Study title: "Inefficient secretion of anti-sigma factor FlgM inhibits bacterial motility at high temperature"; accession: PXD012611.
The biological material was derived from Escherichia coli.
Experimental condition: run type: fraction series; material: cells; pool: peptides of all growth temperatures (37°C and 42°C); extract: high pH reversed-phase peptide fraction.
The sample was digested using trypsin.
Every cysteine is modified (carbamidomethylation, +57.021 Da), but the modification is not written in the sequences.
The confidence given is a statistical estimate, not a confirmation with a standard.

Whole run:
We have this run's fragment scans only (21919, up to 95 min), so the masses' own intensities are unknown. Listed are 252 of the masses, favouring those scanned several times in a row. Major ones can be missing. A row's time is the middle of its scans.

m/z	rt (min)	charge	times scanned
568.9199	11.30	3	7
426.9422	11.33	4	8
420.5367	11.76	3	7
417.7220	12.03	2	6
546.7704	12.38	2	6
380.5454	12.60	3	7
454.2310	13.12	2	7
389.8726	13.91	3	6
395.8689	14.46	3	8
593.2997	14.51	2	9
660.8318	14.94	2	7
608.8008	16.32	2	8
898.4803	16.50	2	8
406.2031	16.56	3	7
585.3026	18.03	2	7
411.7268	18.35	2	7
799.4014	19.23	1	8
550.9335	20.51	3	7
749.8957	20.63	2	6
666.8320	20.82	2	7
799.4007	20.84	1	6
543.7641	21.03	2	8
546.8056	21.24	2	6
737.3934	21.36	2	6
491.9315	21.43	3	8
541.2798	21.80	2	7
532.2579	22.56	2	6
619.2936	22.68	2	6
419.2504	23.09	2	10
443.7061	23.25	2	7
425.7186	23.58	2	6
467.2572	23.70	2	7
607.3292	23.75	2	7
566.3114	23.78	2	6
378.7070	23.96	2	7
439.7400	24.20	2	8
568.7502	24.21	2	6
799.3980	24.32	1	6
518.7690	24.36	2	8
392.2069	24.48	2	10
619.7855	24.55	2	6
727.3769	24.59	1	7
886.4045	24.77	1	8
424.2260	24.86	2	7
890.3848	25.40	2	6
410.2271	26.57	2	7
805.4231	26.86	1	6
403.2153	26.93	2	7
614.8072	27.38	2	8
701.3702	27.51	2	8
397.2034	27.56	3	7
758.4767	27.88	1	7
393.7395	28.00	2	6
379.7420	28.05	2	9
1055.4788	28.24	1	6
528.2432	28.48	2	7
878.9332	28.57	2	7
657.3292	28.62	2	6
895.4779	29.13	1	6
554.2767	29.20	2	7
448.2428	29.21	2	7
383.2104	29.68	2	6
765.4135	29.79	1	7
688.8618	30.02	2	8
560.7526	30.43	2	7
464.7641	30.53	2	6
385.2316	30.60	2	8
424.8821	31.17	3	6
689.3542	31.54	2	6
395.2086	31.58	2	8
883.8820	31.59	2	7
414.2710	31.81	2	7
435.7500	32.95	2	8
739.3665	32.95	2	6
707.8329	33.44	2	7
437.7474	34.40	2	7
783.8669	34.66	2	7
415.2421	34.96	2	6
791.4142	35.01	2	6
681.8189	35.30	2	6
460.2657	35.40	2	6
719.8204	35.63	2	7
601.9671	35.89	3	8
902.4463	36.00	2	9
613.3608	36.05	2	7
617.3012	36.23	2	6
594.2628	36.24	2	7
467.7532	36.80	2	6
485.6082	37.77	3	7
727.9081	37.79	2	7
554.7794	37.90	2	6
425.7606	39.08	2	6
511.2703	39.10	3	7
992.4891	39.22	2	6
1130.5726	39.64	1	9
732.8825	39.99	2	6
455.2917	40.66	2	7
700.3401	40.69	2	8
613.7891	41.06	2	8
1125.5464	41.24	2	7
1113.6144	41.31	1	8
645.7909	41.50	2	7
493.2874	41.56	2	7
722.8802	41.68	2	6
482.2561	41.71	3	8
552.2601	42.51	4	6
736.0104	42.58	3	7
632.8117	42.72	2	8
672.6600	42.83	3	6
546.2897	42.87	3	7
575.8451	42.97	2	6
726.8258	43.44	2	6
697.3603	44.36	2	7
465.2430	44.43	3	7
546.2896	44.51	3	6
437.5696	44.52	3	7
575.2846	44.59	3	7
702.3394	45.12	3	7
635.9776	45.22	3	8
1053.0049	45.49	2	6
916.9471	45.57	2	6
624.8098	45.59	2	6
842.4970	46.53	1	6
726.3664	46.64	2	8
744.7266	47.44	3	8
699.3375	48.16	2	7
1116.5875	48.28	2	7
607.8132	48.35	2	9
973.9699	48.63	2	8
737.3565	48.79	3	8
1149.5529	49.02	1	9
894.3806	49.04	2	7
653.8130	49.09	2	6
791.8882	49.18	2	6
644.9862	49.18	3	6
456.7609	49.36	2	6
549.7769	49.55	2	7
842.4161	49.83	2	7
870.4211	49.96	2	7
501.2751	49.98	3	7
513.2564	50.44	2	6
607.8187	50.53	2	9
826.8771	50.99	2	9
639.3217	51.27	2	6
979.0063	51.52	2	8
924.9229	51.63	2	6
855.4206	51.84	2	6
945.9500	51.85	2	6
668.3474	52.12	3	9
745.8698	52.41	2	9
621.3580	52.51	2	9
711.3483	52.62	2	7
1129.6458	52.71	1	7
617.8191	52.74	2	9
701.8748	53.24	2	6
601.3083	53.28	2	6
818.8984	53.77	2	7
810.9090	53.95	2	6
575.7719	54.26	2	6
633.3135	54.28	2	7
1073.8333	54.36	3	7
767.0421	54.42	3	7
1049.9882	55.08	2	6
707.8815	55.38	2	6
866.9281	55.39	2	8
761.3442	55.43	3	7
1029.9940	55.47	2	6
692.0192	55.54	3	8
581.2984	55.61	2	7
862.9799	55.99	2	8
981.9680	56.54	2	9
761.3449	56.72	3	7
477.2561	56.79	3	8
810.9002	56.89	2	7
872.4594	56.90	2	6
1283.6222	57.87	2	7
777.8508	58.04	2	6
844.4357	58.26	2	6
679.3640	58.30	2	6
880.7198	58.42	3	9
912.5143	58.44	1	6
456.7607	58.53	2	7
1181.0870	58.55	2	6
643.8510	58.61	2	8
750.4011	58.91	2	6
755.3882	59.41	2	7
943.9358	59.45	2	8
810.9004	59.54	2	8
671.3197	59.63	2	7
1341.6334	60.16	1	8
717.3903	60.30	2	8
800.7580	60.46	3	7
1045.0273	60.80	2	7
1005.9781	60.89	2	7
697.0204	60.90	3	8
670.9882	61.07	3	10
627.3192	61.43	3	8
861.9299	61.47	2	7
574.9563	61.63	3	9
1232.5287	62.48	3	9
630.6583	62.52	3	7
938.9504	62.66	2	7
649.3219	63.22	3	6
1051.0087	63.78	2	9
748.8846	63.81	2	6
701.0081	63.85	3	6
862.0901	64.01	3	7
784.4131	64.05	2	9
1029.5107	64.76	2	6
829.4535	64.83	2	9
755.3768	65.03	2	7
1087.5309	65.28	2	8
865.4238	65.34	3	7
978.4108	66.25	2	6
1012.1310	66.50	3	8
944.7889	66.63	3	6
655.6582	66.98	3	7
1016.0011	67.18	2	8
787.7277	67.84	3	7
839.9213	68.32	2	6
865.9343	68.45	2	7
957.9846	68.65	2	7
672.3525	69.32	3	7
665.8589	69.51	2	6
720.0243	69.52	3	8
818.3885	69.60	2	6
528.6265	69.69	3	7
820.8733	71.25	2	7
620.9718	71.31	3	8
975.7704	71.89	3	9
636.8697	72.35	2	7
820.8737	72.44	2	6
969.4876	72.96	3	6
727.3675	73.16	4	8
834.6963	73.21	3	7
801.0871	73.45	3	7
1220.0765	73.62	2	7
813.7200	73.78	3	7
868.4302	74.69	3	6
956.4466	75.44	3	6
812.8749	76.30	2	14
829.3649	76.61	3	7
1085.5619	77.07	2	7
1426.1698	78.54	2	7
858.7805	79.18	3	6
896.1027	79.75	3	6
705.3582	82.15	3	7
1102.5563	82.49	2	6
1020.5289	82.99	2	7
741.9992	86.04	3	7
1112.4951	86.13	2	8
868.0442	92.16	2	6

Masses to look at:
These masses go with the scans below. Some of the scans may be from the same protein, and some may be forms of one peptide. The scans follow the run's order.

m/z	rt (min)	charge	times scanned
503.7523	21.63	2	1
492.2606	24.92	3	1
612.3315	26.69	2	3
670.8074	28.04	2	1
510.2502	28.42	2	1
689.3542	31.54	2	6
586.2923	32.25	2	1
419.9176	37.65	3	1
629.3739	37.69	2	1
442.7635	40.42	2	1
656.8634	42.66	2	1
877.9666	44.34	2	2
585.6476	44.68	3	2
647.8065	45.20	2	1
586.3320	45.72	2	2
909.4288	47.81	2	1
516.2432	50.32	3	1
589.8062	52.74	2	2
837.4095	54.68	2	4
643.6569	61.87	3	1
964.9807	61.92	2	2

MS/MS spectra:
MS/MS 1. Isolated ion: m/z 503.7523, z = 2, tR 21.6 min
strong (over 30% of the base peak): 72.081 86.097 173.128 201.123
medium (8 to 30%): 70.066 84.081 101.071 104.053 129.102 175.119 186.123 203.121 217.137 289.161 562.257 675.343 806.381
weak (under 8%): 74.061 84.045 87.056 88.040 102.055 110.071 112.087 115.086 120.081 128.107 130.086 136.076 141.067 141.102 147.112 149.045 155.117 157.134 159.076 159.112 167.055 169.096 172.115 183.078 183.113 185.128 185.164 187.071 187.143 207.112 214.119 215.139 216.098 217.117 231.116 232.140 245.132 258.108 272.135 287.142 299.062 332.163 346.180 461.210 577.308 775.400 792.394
Leading candidate: TVMITGDNR
ID confidence: almost certain
Other candidates: none
Protein: Potassium-transporting ATPase ATP-binding subunit (kdpB, Q8X9F9)
Peaks accounted for: 72.081 (Imm-V), 74.061 (a1), 86.097 (Imm-L/I), 87.056 (Imm-N), 88.040 (Imm-D), 104.053 (Imm-M), 112.087 (Imm-R-NH3), 141.067 (int(TG-H2O)), 159.076 (int(TG)), 173.128 (a2), 175.119 (y1), 183.113 (b2-H2O), 187.143 (int(IT-CO)), 201.123 (b2), 203.121 (int(VM-CO)), 215.139 (int(IT)), 217.137 (int(MI-CO)), 231.116 (int(VM)), 245.132 (int(MI)), 272.135 (y2-NH3), 289.161 (y2), 332.163 (b3), 346.180 (int(MIT)), 461.210 (y4), 562.257 (y5), 675.343 (y6), 806.381 (y7)

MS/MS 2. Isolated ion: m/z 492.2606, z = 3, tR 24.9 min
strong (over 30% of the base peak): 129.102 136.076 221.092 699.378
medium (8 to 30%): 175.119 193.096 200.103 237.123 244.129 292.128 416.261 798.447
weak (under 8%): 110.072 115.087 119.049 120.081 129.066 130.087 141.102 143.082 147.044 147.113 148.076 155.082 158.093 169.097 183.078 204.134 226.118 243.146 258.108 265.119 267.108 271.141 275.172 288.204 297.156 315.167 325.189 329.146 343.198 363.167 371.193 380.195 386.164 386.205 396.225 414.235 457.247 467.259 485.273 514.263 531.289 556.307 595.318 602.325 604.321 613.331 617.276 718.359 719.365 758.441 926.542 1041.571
Leading candidate: YGAAADKVPADQLR
ID confidence: almost certain
Other candidates: none
Protein: Potassium-transporting ATPase ATP-binding subunit (kdpB, Q8X9F9)
Peaks accounted for: 115.087 (int(AA-CO)), 129.066 (int(GA)), 136.076 (Imm-Y), 141.102 (int(PA-CO)), 143.082 (int(AA)), 158.093 (y1-NH3), 169.097 (int(PA)), 175.119 (y1), 193.096 (a2), 200.103 (int(GAA)), 221.092 (b2), 244.129 (int(DK)), 258.108 (int(AAD)), 271.141 (int(GAAA)), 288.204 (y2), 292.128 (b3), 315.167 (int(ADK)), 329.146 (int(AAAD)), 343.198 (int(DKV)), 363.167 (b4), 386.205 (int(AADK)), 414.235 (int(ADKV)), 416.261 (y3), 514.263 (y4-NH3), 531.289 (y4), 602.325 (y5), 699.378 (y6), 798.447 (y7), 926.542 (y8), 1041.571 (y9)

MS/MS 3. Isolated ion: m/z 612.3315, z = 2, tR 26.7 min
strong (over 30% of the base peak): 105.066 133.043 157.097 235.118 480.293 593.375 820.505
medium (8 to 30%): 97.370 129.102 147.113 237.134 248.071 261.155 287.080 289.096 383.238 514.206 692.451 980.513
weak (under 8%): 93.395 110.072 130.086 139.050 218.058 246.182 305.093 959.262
Leading candidate: VGSCGAVLPHVK
ID confidence: almost certain
Other candidates: none
Protein: Purine nucleoside phosphorylase DeoD-type (deoD, P0ABP9)
Peaks accounted for: 110.072 (Imm-H), 129.102 (a2), 130.086 (y1-NH3), 133.043 (Imm-C(cam)), 147.113 (y1), 157.097 (b2), 218.058 (int(CG)), 235.118 (int(PH)), 237.134 (int(HV)), 246.182 (y2), 248.071 (int(SC)), 287.080 (int(GSC-H2O)), 289.096 (int(CGA)), 305.093 (int(GSC)), 383.238 (y3), 480.293 (y4), 514.206 (b6-H2O), 593.375 (y5), 692.451 (y6), 820.505 (y8)

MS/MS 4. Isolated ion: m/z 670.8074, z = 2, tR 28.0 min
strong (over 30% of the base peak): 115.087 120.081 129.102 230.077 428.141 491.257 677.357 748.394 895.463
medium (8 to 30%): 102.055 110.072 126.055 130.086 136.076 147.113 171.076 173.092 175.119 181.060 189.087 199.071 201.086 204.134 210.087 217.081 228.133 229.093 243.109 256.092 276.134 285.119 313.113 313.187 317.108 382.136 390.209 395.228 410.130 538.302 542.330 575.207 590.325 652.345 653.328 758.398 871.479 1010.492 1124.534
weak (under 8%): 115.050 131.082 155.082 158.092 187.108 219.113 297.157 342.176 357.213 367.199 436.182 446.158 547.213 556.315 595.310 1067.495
Leading candidate: ESGGDFASVTGGTR
ID confidence: almost certain
Other candidates: none
Protein: Potassium-transporting ATPase ATP-binding subunit (kdpB, Q8X9F9)
Peaks accounted for: 102.055 (a1), 115.050 (int(GG)), 120.081 (Imm-F), 158.092 (y1-NH3), 175.119 (y1), 187.108 (int(SV)), 189.087 (a2), 199.071 (b2-H2O), 217.081 (b2), 219.113 (int(FA)), 230.077 (int(GGD)), 256.092 (b3-H2O), 313.113 (b4-H2O), 317.108 (int(SGGD)), 390.209 (y4), 428.141 (b5-H2O), 491.257 (y5), 575.207 (b6-H2O), 590.325 (y6), 677.357 (y7), 748.394 (y8), 895.463 (y9), 1010.492 (y10), 1124.534 (y12)

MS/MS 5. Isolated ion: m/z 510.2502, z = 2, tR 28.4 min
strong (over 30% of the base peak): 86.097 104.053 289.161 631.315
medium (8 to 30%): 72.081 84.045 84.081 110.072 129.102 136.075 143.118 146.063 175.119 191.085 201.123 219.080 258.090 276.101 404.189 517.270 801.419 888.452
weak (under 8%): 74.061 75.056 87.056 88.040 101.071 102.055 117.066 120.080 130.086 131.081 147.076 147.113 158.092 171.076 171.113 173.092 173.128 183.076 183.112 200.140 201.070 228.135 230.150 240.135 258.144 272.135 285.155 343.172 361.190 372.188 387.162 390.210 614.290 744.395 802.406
Leading candidate: MSGINIDNR
ID confidence: almost certain
Other candidates: none
Protein: Potassium-transporting ATPase ATP-binding subunit (kdpB, Q8X9F9)
Peaks accounted for: 86.097 (Imm-L/I), 87.056 (Imm-N), 88.040 (Imm-D), 104.053 (Imm-M), 143.118 (int(GI-CO)), 158.092 (y1-NH3), 171.113 (int(GI)), 175.119 (y1), 191.085 (a2), 200.140 (int(IN-CO)), 201.070 (b2-H2O), 219.080 (b2), 228.135 (int(IN)), 240.135 (int(SGI-H2O)), 258.090 (b3-H2O), 258.144 (int(SGI)), 272.135 (y2-NH3), 276.101 (b3), 285.155 (int(GIN)), 289.161 (y2), 372.188 (int(SGIN)), 387.162 (y3-NH3), 404.189 (y3), 517.270 (y4), 614.290 (y5-NH3), 631.315 (y5), 744.395 (y6), 801.419 (y7), 888.452 (y8)

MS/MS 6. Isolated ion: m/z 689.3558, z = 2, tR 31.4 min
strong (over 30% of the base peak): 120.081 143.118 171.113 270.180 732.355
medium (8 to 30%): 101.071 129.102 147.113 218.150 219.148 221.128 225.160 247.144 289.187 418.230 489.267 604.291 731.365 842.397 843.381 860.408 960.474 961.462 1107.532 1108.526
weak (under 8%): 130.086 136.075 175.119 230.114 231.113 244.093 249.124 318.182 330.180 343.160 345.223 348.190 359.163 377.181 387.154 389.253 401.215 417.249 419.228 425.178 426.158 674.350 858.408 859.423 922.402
Leading candidate: unassigned
Several fragments fit a peptide of similar m/z: VAVFTQGANAEAAK (2+), giving 147.113 (y1), 171.113 (b2), 218.150 (y2), 270.180 (b3), 289.187 (y3), 417.249 (b4), 418.230 (y4), 489.267 (y5), 674.350 (y7), 731.365 (y8), 859.423 (y9), 960.474 (y10)

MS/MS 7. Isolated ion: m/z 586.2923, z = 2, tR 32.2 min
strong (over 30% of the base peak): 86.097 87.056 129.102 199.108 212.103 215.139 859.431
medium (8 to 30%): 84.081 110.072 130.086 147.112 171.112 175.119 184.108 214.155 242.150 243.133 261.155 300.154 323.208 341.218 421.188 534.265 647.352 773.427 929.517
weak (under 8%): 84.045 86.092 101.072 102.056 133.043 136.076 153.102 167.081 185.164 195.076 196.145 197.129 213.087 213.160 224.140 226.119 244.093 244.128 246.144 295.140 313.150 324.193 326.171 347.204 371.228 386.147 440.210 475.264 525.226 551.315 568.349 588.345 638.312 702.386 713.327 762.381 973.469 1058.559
Leading candidate: TPNPDILCNK
ID confidence: almost certain
Other candidates: none
Protein: tRNA-specific 2-thiouridylase MnmA (mnmA, P25745)
Peaks accounted for: 84.081 (Imm-K-NH3), 86.097 (Imm-L/I), 87.056 (Imm-N), 129.102 (y1-H2O), 130.086 (y1-NH3), 133.043 (Imm-C(cam)), 147.112 (y1), 171.112 (a2), 184.108 (int(PN-CO)), 199.108 (b2), 212.103 (int(PN)), 213.087 (int(PD)), 244.128 (y2-NH3), 261.155 (y2), 295.140 (b3-H2O), 313.150 (b3), 326.171 (int(PDI)), 421.188 (y3), 440.210 (int(NPDI)), 525.226 (b5), 534.265 (y4), 638.312 (b6), 647.352 (y5), 713.327 (int(PDILCN)), 762.381 (y6), 859.431 (y7), 973.469 (y8)
Looks chimeric with: IEGVANLQATR (2+), giving 175.119 (y1), 243.133 (b2), 300.154 (b3), 347.204 (y3), 475.264 (y4), 588.345 (y5), 702.386 (y6), 773.427 (y7), 929.517 (y9), 1058.559 (y10)

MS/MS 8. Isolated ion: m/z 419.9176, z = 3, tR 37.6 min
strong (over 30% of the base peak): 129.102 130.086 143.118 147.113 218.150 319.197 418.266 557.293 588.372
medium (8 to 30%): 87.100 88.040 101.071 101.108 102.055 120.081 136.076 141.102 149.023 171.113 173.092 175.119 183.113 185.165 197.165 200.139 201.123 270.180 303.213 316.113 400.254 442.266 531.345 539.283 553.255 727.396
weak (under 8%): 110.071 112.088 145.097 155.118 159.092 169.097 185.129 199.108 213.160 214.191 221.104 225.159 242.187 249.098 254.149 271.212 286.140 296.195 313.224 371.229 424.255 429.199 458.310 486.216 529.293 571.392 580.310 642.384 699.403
Leading candidate: KIAEDLGLVTAK
ID confidence: almost certain
Other candidates: none
Protein: tRNA-specific 2-thiouridylase MnmA (mnmA, P25745)
Peaks accounted for: 88.040 (Imm-D), 101.108 (a1), 102.055 (Imm-E), 129.102 (y1-H2O), 130.086 (y1-NH3), 143.118 (int(LG-CO)), 145.097 (int(TA-CO)), 147.113 (y1), 171.113 (int(LG)), 173.092 (int(TA)), 185.129 (int(IA)), 185.165 (int(LV-CO)), 200.139 (y2-H2O), 201.123 (y2-NH3), 213.160 (int(LV)), 214.191 (a2), 218.150 (y2), 225.159 (b2-NH3), 242.187 (b2), 270.180 (int(GLV)), 286.140 (int(DLG)), 296.195 (b3-NH3), 313.224 (b3), 316.113 (int(AED)), 319.197 (y3), 371.229 (int(GLVT)), 400.254 (y4-H2O), 418.266 (y4), 424.255 (b4-H2O), 429.199 (int(IAED)), 442.266 (b4), 531.345 (y5), 539.283 (b5-H2O), 557.293 (b5), 588.372 (y6), 699.403 (a7), 727.396 (b7)

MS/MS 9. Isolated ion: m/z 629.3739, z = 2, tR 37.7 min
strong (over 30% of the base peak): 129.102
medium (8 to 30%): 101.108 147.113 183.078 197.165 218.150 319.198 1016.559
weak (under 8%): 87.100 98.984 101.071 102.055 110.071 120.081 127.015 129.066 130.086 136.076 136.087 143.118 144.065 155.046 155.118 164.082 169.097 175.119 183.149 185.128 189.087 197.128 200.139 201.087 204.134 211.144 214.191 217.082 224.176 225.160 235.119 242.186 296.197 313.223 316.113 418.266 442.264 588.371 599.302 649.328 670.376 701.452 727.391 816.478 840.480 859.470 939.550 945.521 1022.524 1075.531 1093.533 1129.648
Same neutral mass as scan 8, at another charge and at about the same time. Shared peaks include scan 8's b3, b4, b7, y1, y2, y3, y4 and y6.
Leading candidate: KIAEDLGLVTAK
ID confidence: almost certain
Other candidates: none
Protein: tRNA-specific 2-thiouridylase MnmA (mnmA, P25745)
Peaks accounted for: 101.108 (a1), 102.055 (Imm-E), 129.102 (y1-H2O), 130.086 (y1-NH3), 147.113 (y1), 200.139 (y2-H2O), 214.191 (a2), 218.150 (y2), 224.176 (b2-H2O), 225.160 (b2-NH3), 242.186 (b2), 296.197 (b3-NH3), 313.223 (b3), 316.113 (int(AED)), 319.198 (y3), 418.266 (y4), 442.264 (b4), 588.371 (y6), 670.376 (b6), 701.452 (y7), 727.391 (b7), 816.478 (y8), 840.480 (b8), 939.550 (b9), 945.521 (y9), 1016.559 (y10), 1129.648 (y11)

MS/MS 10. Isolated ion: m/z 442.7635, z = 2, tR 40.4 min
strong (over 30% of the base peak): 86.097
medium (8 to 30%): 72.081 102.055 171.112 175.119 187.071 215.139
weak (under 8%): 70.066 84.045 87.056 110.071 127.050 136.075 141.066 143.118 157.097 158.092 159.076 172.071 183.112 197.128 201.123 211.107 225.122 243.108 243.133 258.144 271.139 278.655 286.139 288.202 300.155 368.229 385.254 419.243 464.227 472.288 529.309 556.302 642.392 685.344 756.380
Leading candidate: ELLGSPLR
ID confidence: almost certain
Other candidates: none
Protein: Cell shape-determining protein MreC (mreC, P16926)
Peaks accounted for: 70.066 (Imm-P), 84.045 (Imm-E-H2O), 86.097 (Imm-L/I), 102.055 (a1), 143.118 (int(LG-CO)), 158.092 (y1-NH3), 171.112 (int(LG)), 175.119 (y1), 215.139 (a2), 225.122 (b2-H2O), 243.133 (b2), 258.144 (int(LGS)), 288.202 (y2), 368.229 (y3-NH3), 385.254 (y3), 472.288 (y4), 529.309 (y5), 642.392 (y6)

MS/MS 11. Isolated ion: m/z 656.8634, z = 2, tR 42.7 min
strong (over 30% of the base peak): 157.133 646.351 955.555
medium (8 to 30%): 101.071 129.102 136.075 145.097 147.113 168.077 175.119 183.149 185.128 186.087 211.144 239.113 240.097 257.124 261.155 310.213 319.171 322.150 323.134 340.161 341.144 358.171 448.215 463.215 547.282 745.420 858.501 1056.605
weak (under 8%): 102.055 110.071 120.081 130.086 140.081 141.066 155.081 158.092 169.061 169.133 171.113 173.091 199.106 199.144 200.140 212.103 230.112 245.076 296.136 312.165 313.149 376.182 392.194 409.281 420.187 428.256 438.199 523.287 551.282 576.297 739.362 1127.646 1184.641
Leading candidate: QGATPLVVVEGSR
ID confidence: almost certain
Other candidates: none
Protein: Potassium-transporting ATPase ATP-binding subunit (kdpB, Q8X9F9)
Peaks accounted for: 101.071 (a1), 102.055 (Imm-E), 145.097 (int(AT-CO)), 155.081 (int(AT-H2O)), 158.092 (a2), 168.077 (b2-H2O), 169.061 (b2-NH3), 171.113 (int(TP-CO)), 173.091 (int(AT)), 175.119 (y1), 183.149 (int(PL-CO)), 186.087 (b2), 199.106 (int(TP)), 199.144 (int(VV)), 211.144 (int(PL)), 212.103 (int(GAT-H2O)), 230.112 (int(GAT)), 239.113 (b3-H2O), 240.097 (b3-NH3), 257.124 (b3), 310.213 (int(PLV)), 319.171 (y3), 340.161 (b4-H2O), 341.144 (b4-NH3), 358.171 (b4), 409.281 (int(PLVV)), 438.199 (b5-NH3), 448.215 (y4), 547.282 (y5), 551.282 (b6-NH3), 646.351 (y6), 745.420 (y7), 858.501 (y8), 955.555 (y9), 1056.605 (y10), 1127.646 (y11)

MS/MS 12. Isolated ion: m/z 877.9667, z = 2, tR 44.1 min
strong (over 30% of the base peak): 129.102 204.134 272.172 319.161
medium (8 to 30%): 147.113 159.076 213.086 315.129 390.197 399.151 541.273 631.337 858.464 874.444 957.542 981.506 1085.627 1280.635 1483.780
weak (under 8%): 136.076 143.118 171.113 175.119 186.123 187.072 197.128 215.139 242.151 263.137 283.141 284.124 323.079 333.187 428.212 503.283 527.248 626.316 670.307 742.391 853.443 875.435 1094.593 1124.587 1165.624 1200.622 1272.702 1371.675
Leading candidate: TGIPDADKVNIQIADGK
ID confidence: almost certain
Other candidates: none
Protein: Potassium binding protein Kbp (kbp, P0ADE6)
Peaks accounted for: 129.102 (y1-H2O), 143.118 (int(GI-CO)), 147.113 (y1), 159.076 (b2), 171.113 (int(GI)), 186.123 (y2-H2O), 187.072 (int(DA)), 204.134 (y2), 213.086 (int(PD)), 242.151 (int(IQ)), 284.124 (int(PDA)), 319.161 (y3), 390.197 (y4), 399.151 (int(PDAD)), 428.212 (int(QIAD)), 503.283 (y5), 527.248 (int(PDADK)), 626.316 (int(PDADKV)), 631.337 (y6), 670.307 (b7), 742.391 (y14 2+), 858.464 (y8), 957.542 (y9), 1085.627 (y10), 1124.587 (b11), 1483.780 (y14)

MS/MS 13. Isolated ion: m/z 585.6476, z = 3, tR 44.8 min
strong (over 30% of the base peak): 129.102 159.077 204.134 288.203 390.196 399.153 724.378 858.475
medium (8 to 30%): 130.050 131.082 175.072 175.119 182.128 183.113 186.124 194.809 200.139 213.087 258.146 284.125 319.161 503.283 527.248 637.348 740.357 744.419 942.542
The same neutral mass as scan 12, at another charge. Shared peaks include that scan's b2, y2, y3, y4, y5 and y8.
Leading candidate: TGIPDADKVNIQIADGK
ID confidence: highly likely
Other candidates: none
Protein: Potassium binding protein Kbp (kbp, P0ADE6)
Peaks accounted for: 129.102 (y1-H2O), 131.082 (a2), 159.077 (b2), 186.124 (y2-H2O), 204.134 (y2), 213.087 (int(PD)), 284.125 (int(PDA)), 319.161 (y3), 390.196 (y4), 399.153 (int(PDAD)), 503.283 (y5), 527.248 (int(PDADK)), 744.419 (y7), 858.475 (y8)

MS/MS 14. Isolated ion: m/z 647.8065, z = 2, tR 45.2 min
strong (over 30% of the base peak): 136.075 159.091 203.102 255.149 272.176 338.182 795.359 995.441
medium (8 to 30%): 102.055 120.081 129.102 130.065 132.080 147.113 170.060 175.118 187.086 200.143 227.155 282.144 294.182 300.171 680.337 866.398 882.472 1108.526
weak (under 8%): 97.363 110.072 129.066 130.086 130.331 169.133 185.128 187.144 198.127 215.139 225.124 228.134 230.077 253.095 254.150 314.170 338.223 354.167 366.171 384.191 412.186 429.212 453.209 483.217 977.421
Leading candidate: WLEAN(+0.98)NIDYR
ID confidence: almost certain
Other candidates: none
Protein: Protein YffB (yffB, P24178)
Peaks accounted for: 102.055 (Imm-E), 136.075 (Imm-Y), 159.091 (Imm-W), 175.118 (y1), 228.134 (int(NI)), 230.077 (int(N(+0.98)N)), 272.176 (a2), 300.171 (b2), 314.170 (int(LEA)), 338.182 (y2), 429.212 (b3), 453.209 (y3), 680.337 (y5), 795.359 (y6), 866.398 (y7), 977.421 (y8-H2O), 995.441 (y8), 1108.526 (y9)

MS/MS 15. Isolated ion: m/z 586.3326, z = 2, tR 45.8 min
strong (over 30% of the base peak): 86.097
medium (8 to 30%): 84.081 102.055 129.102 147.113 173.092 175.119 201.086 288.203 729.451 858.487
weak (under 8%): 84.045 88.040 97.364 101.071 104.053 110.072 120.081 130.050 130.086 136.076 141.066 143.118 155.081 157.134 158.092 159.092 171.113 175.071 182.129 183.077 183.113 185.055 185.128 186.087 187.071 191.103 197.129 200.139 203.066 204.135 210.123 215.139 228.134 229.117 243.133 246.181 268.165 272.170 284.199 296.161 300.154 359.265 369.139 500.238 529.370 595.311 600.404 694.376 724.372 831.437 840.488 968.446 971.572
Leading candidate: EAIEEAGLIVK
ID confidence: almost certain
Other candidates: none
Protein: ADP-ribose pyrophosphatase (nudF, P83843)
Peaks accounted for: 84.045 (Imm-E-H2O), 84.081 (Imm-K-NH3), 86.097 (Imm-L/I), 102.055 (a1), 129.102 (y1-H2O), 130.086 (y1-NH3), 143.118 (int(GL-CO)), 147.113 (y1), 157.134 (int(AI-CO)), 171.113 (int(GL)), 173.092 (a2), 183.077 (b2-H2O), 185.128 (int(AI)), 201.086 (b2), 215.139 (int(IE-CO)), 243.133 (int(IE)), 246.181 (y2), 284.199 (int(GLI)), 296.161 (b3-H2O), 359.265 (y3), 529.370 (y5), 600.404 (y6), 729.451 (y7), 840.488 (y8-H2O), 858.487 (y8), 971.572 (y9)

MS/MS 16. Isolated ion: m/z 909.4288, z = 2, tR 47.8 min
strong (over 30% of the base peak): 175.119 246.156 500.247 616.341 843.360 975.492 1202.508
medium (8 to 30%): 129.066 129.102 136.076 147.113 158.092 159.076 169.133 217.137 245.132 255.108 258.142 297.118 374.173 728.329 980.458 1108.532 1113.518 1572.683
Leading candidate: DRLDNNDMIDQLEAR
ID confidence: highly likely
Other candidates: none
Protein: 4-hydroxy-3-methylbut-2-en-1-yl diphosphate synthase (flavodoxin) (ispG, P62622)
Peaks accounted for: 158.092 (y1-NH3), 175.119 (y1), 217.137 (int(MI-CO)), 245.132 (int(MI)), 246.156 (y2), 255.108 (b2-NH3), 500.247 (b4), 616.341 (y5), 728.329 (b6), 843.360 (b7), 975.492 (y8), 1202.508 (b10), 1572.683 (b13)

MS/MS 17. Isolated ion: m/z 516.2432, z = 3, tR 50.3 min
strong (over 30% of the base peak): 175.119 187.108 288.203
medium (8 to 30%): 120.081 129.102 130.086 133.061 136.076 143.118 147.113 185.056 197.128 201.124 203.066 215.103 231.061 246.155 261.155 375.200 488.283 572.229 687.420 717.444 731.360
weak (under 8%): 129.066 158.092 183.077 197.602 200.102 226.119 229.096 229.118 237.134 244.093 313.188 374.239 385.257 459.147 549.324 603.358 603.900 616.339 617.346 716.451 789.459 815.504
Relative to scan 16, the neutral mass is about 271.14 Da lighter. Recurring here: scan 16's y1, y2 and y5. Moved by the same mass: scan 16's b4 to 229.118 (b2 here), b7 to 572.229 (b5 here).
Leading candidate: LDNNDMIDQLEAR
ID confidence: almost certain
Other candidates: none
Protein: 4-hydroxy-3-methylbut-2-en-1-yl diphosphate synthase (flavodoxin) (ispG, P62622)
Peaks accounted for: 158.092 (y1-NH3), 175.119 (y1), 201.124 (a2), 229.118 (b2), 246.155 (y2), 375.200 (y3), 459.147 (int(DNND)), 488.283 (y4), 572.229 (b5), 616.339 (y5), 731.360 (y6)

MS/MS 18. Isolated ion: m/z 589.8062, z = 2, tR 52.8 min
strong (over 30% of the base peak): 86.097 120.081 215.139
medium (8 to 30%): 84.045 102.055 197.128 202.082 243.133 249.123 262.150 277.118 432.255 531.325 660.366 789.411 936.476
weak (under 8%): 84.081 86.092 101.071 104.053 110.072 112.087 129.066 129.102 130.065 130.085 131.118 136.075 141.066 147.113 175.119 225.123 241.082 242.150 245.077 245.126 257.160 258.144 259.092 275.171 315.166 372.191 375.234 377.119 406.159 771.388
Leading candidate: ELFEEVGLSR
ID confidence: almost certain
Other candidates: none
Protein: RNA pyrophosphohydrolase (rppH, P0A778)
Peaks accounted for: 84.045 (Imm-E-H2O), 86.097 (Imm-L/I), 102.055 (a1), 112.087 (Imm-R-NH3), 120.081 (Imm-F), 175.119 (y1), 215.139 (a2), 225.123 (b2-H2O), 241.082 (int(EE-H2O)), 243.133 (b2), 245.126 (y2-NH3), 249.123 (int(FE-CO)), 257.160 (y5-H2O 2+), 258.144 (int(GLS)), 259.092 (int(EE)), 262.150 (y2), 277.118 (int(FE)), 372.191 (b3-H2O), 375.234 (y3), 406.159 (int(FEE)), 432.255 (y4), 531.325 (y5), 660.366 (y6), 789.411 (y7), 936.476 (y8)

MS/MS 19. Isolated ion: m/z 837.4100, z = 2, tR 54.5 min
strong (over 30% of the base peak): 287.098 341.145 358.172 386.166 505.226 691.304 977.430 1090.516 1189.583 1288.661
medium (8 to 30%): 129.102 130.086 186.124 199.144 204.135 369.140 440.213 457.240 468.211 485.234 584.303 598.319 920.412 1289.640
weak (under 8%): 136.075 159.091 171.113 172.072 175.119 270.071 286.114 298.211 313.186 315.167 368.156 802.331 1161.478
Leading candidate: unassigned

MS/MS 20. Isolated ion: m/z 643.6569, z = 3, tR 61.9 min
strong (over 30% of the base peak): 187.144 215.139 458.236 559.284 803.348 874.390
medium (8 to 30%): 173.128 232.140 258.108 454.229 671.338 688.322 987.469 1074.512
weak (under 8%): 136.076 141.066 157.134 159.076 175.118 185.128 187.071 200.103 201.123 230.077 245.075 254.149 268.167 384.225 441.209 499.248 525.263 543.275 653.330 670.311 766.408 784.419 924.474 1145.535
Leading candidate: TLADAAQLASLADETPEGR
ID confidence: almost certain
Other candidates: none
Protein: Potassium-transporting ATPase ATP-binding subunit (kdpB, Q8X9F9)
Peaks accounted for: 141.066 (int(AS-H2O)), 157.134 (int(LA-CO)), 159.076 (int(AS)), 173.128 (int(SL-CO)), 175.118 (y1), 185.128 (int(LA)), 187.071 (int(AD)), 187.144 (a2), 200.103 (int(AQ)), 201.123 (int(SL)), 215.139 (b2), 232.140 (y2), 245.075 (int(DE)), 258.108 (int(ADA)), 268.167 (b3-H2O), 384.225 (int(AAQL)), 441.209 (y4-NH3), 454.229 (b5-H2O), 458.236 (y4), 525.263 (b6-H2O), 543.275 (b6), 559.284 (y5), 653.330 (b7-H2O), 670.311 (y6-H2O), 671.338 (b7), 688.322 (y6), 766.408 (b8-H2O), 784.419 (b8), 803.348 (y7), 874.390 (y8), 924.474 (b10-H2O), 987.469 (y9), 1074.512 (y10), 1145.535 (y11)

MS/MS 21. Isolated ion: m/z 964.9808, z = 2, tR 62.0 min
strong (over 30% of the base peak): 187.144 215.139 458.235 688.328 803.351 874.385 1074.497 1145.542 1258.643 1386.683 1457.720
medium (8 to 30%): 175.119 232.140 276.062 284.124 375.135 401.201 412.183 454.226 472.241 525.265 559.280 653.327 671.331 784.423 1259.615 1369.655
Same neutral mass as scan 20, in a different charge state and at about the same time. Shared peaks include that scan's y2, y4, y5, y6, y7, y8, y10 and y11.
Leading candidate: TLADAAQLASLADETPEGR
ID confidence: almost certain
Other candidates: none
Protein: Potassium-transporting ATPase ATP-binding subunit (kdpB, Q8X9F9)
Peaks accounted for: 175.119 (y1), 187.144 (a2), 215.139 (b2), 232.140 (y2), 284.124 (int(PEG)), 401.201 (b4), 454.226 (b5-H2O), 458.235 (y4), 472.241 (b5), 525.265 (b6-H2O), 559.280 (y5), 653.327 (b7-H2O), 671.331 (b7), 688.328 (y6), 784.423 (b8), 803.351 (y7), 874.385 (y8), 1074.497 (y10), 1145.542 (y11), 1258.643 (y12), 1369.655 (y13-NH3), 1386.683 (y13), 1457.720 (y14)

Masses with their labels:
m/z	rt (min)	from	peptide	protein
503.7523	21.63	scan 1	TVMITGDNR	kdpB
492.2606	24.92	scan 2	YGAAADKVPADQLR	kdpB
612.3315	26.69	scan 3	VGSCGAVLPHVK	deoD
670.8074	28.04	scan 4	ESGGDFASVTGGTR	kdpB
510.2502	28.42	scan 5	MSGINIDNR	kdpB
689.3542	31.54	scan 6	no label	-
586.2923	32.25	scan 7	TPNPDILCNK	mnmA
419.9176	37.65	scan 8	KIAEDLGLVTAK	mnmA
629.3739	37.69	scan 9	KIAEDLGLVTAK	mnmA
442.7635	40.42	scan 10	ELLGSPLR	mreC
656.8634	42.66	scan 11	QGATPLVVVEGSR	kdpB
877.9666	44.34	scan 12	TGIPDADKVNIQIADGK	kbp
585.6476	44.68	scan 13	TGIPDADKVNIQIADGK	kbp
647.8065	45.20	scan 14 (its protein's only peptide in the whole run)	WLEAN(+0.98)NIDYR	yffB (rests on one peptide)
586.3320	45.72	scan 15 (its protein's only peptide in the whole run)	EAIEEAGLIVK	nudF (rests on one peptide)
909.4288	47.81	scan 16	DRLDNNDMIDQLEAR	ispG
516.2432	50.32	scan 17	LDNNDMIDQLEAR	ispG
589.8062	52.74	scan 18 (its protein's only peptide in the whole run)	ELFEEVGLSR	rppH (rests on one peptide)
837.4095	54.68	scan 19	no label	-
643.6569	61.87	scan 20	TLADAAQLASLADETPEGR	kdpB
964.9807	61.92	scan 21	TLADAAQLASLADETPEGR	kdpB

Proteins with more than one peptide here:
- Scans 1, 2, 4, 5, 11, 20 and 21: 6 peptides of Potassium-transporting ATPase ATP-binding subunit (kdpB, Q8X9F9). These scans cover residues 114-127, 168-181, 332-350, 383-391, 426-438 and 467-475 of its 682 residues.
- Scans 7, 8 and 9: 2 peptides of tRNA-specific 2-thiouridylase MnmA (mnmA, P25745). These scans cover residues 95-104 and 180-191 of its 368 residues.
- Scans 16 and 17: 2 peptides of 4-hydroxy-3-methylbut-2-en-1-yl diphosphate synthase (flavodoxin) (ispG, P62622). These scans cover residues 337-351 of its 372 residues.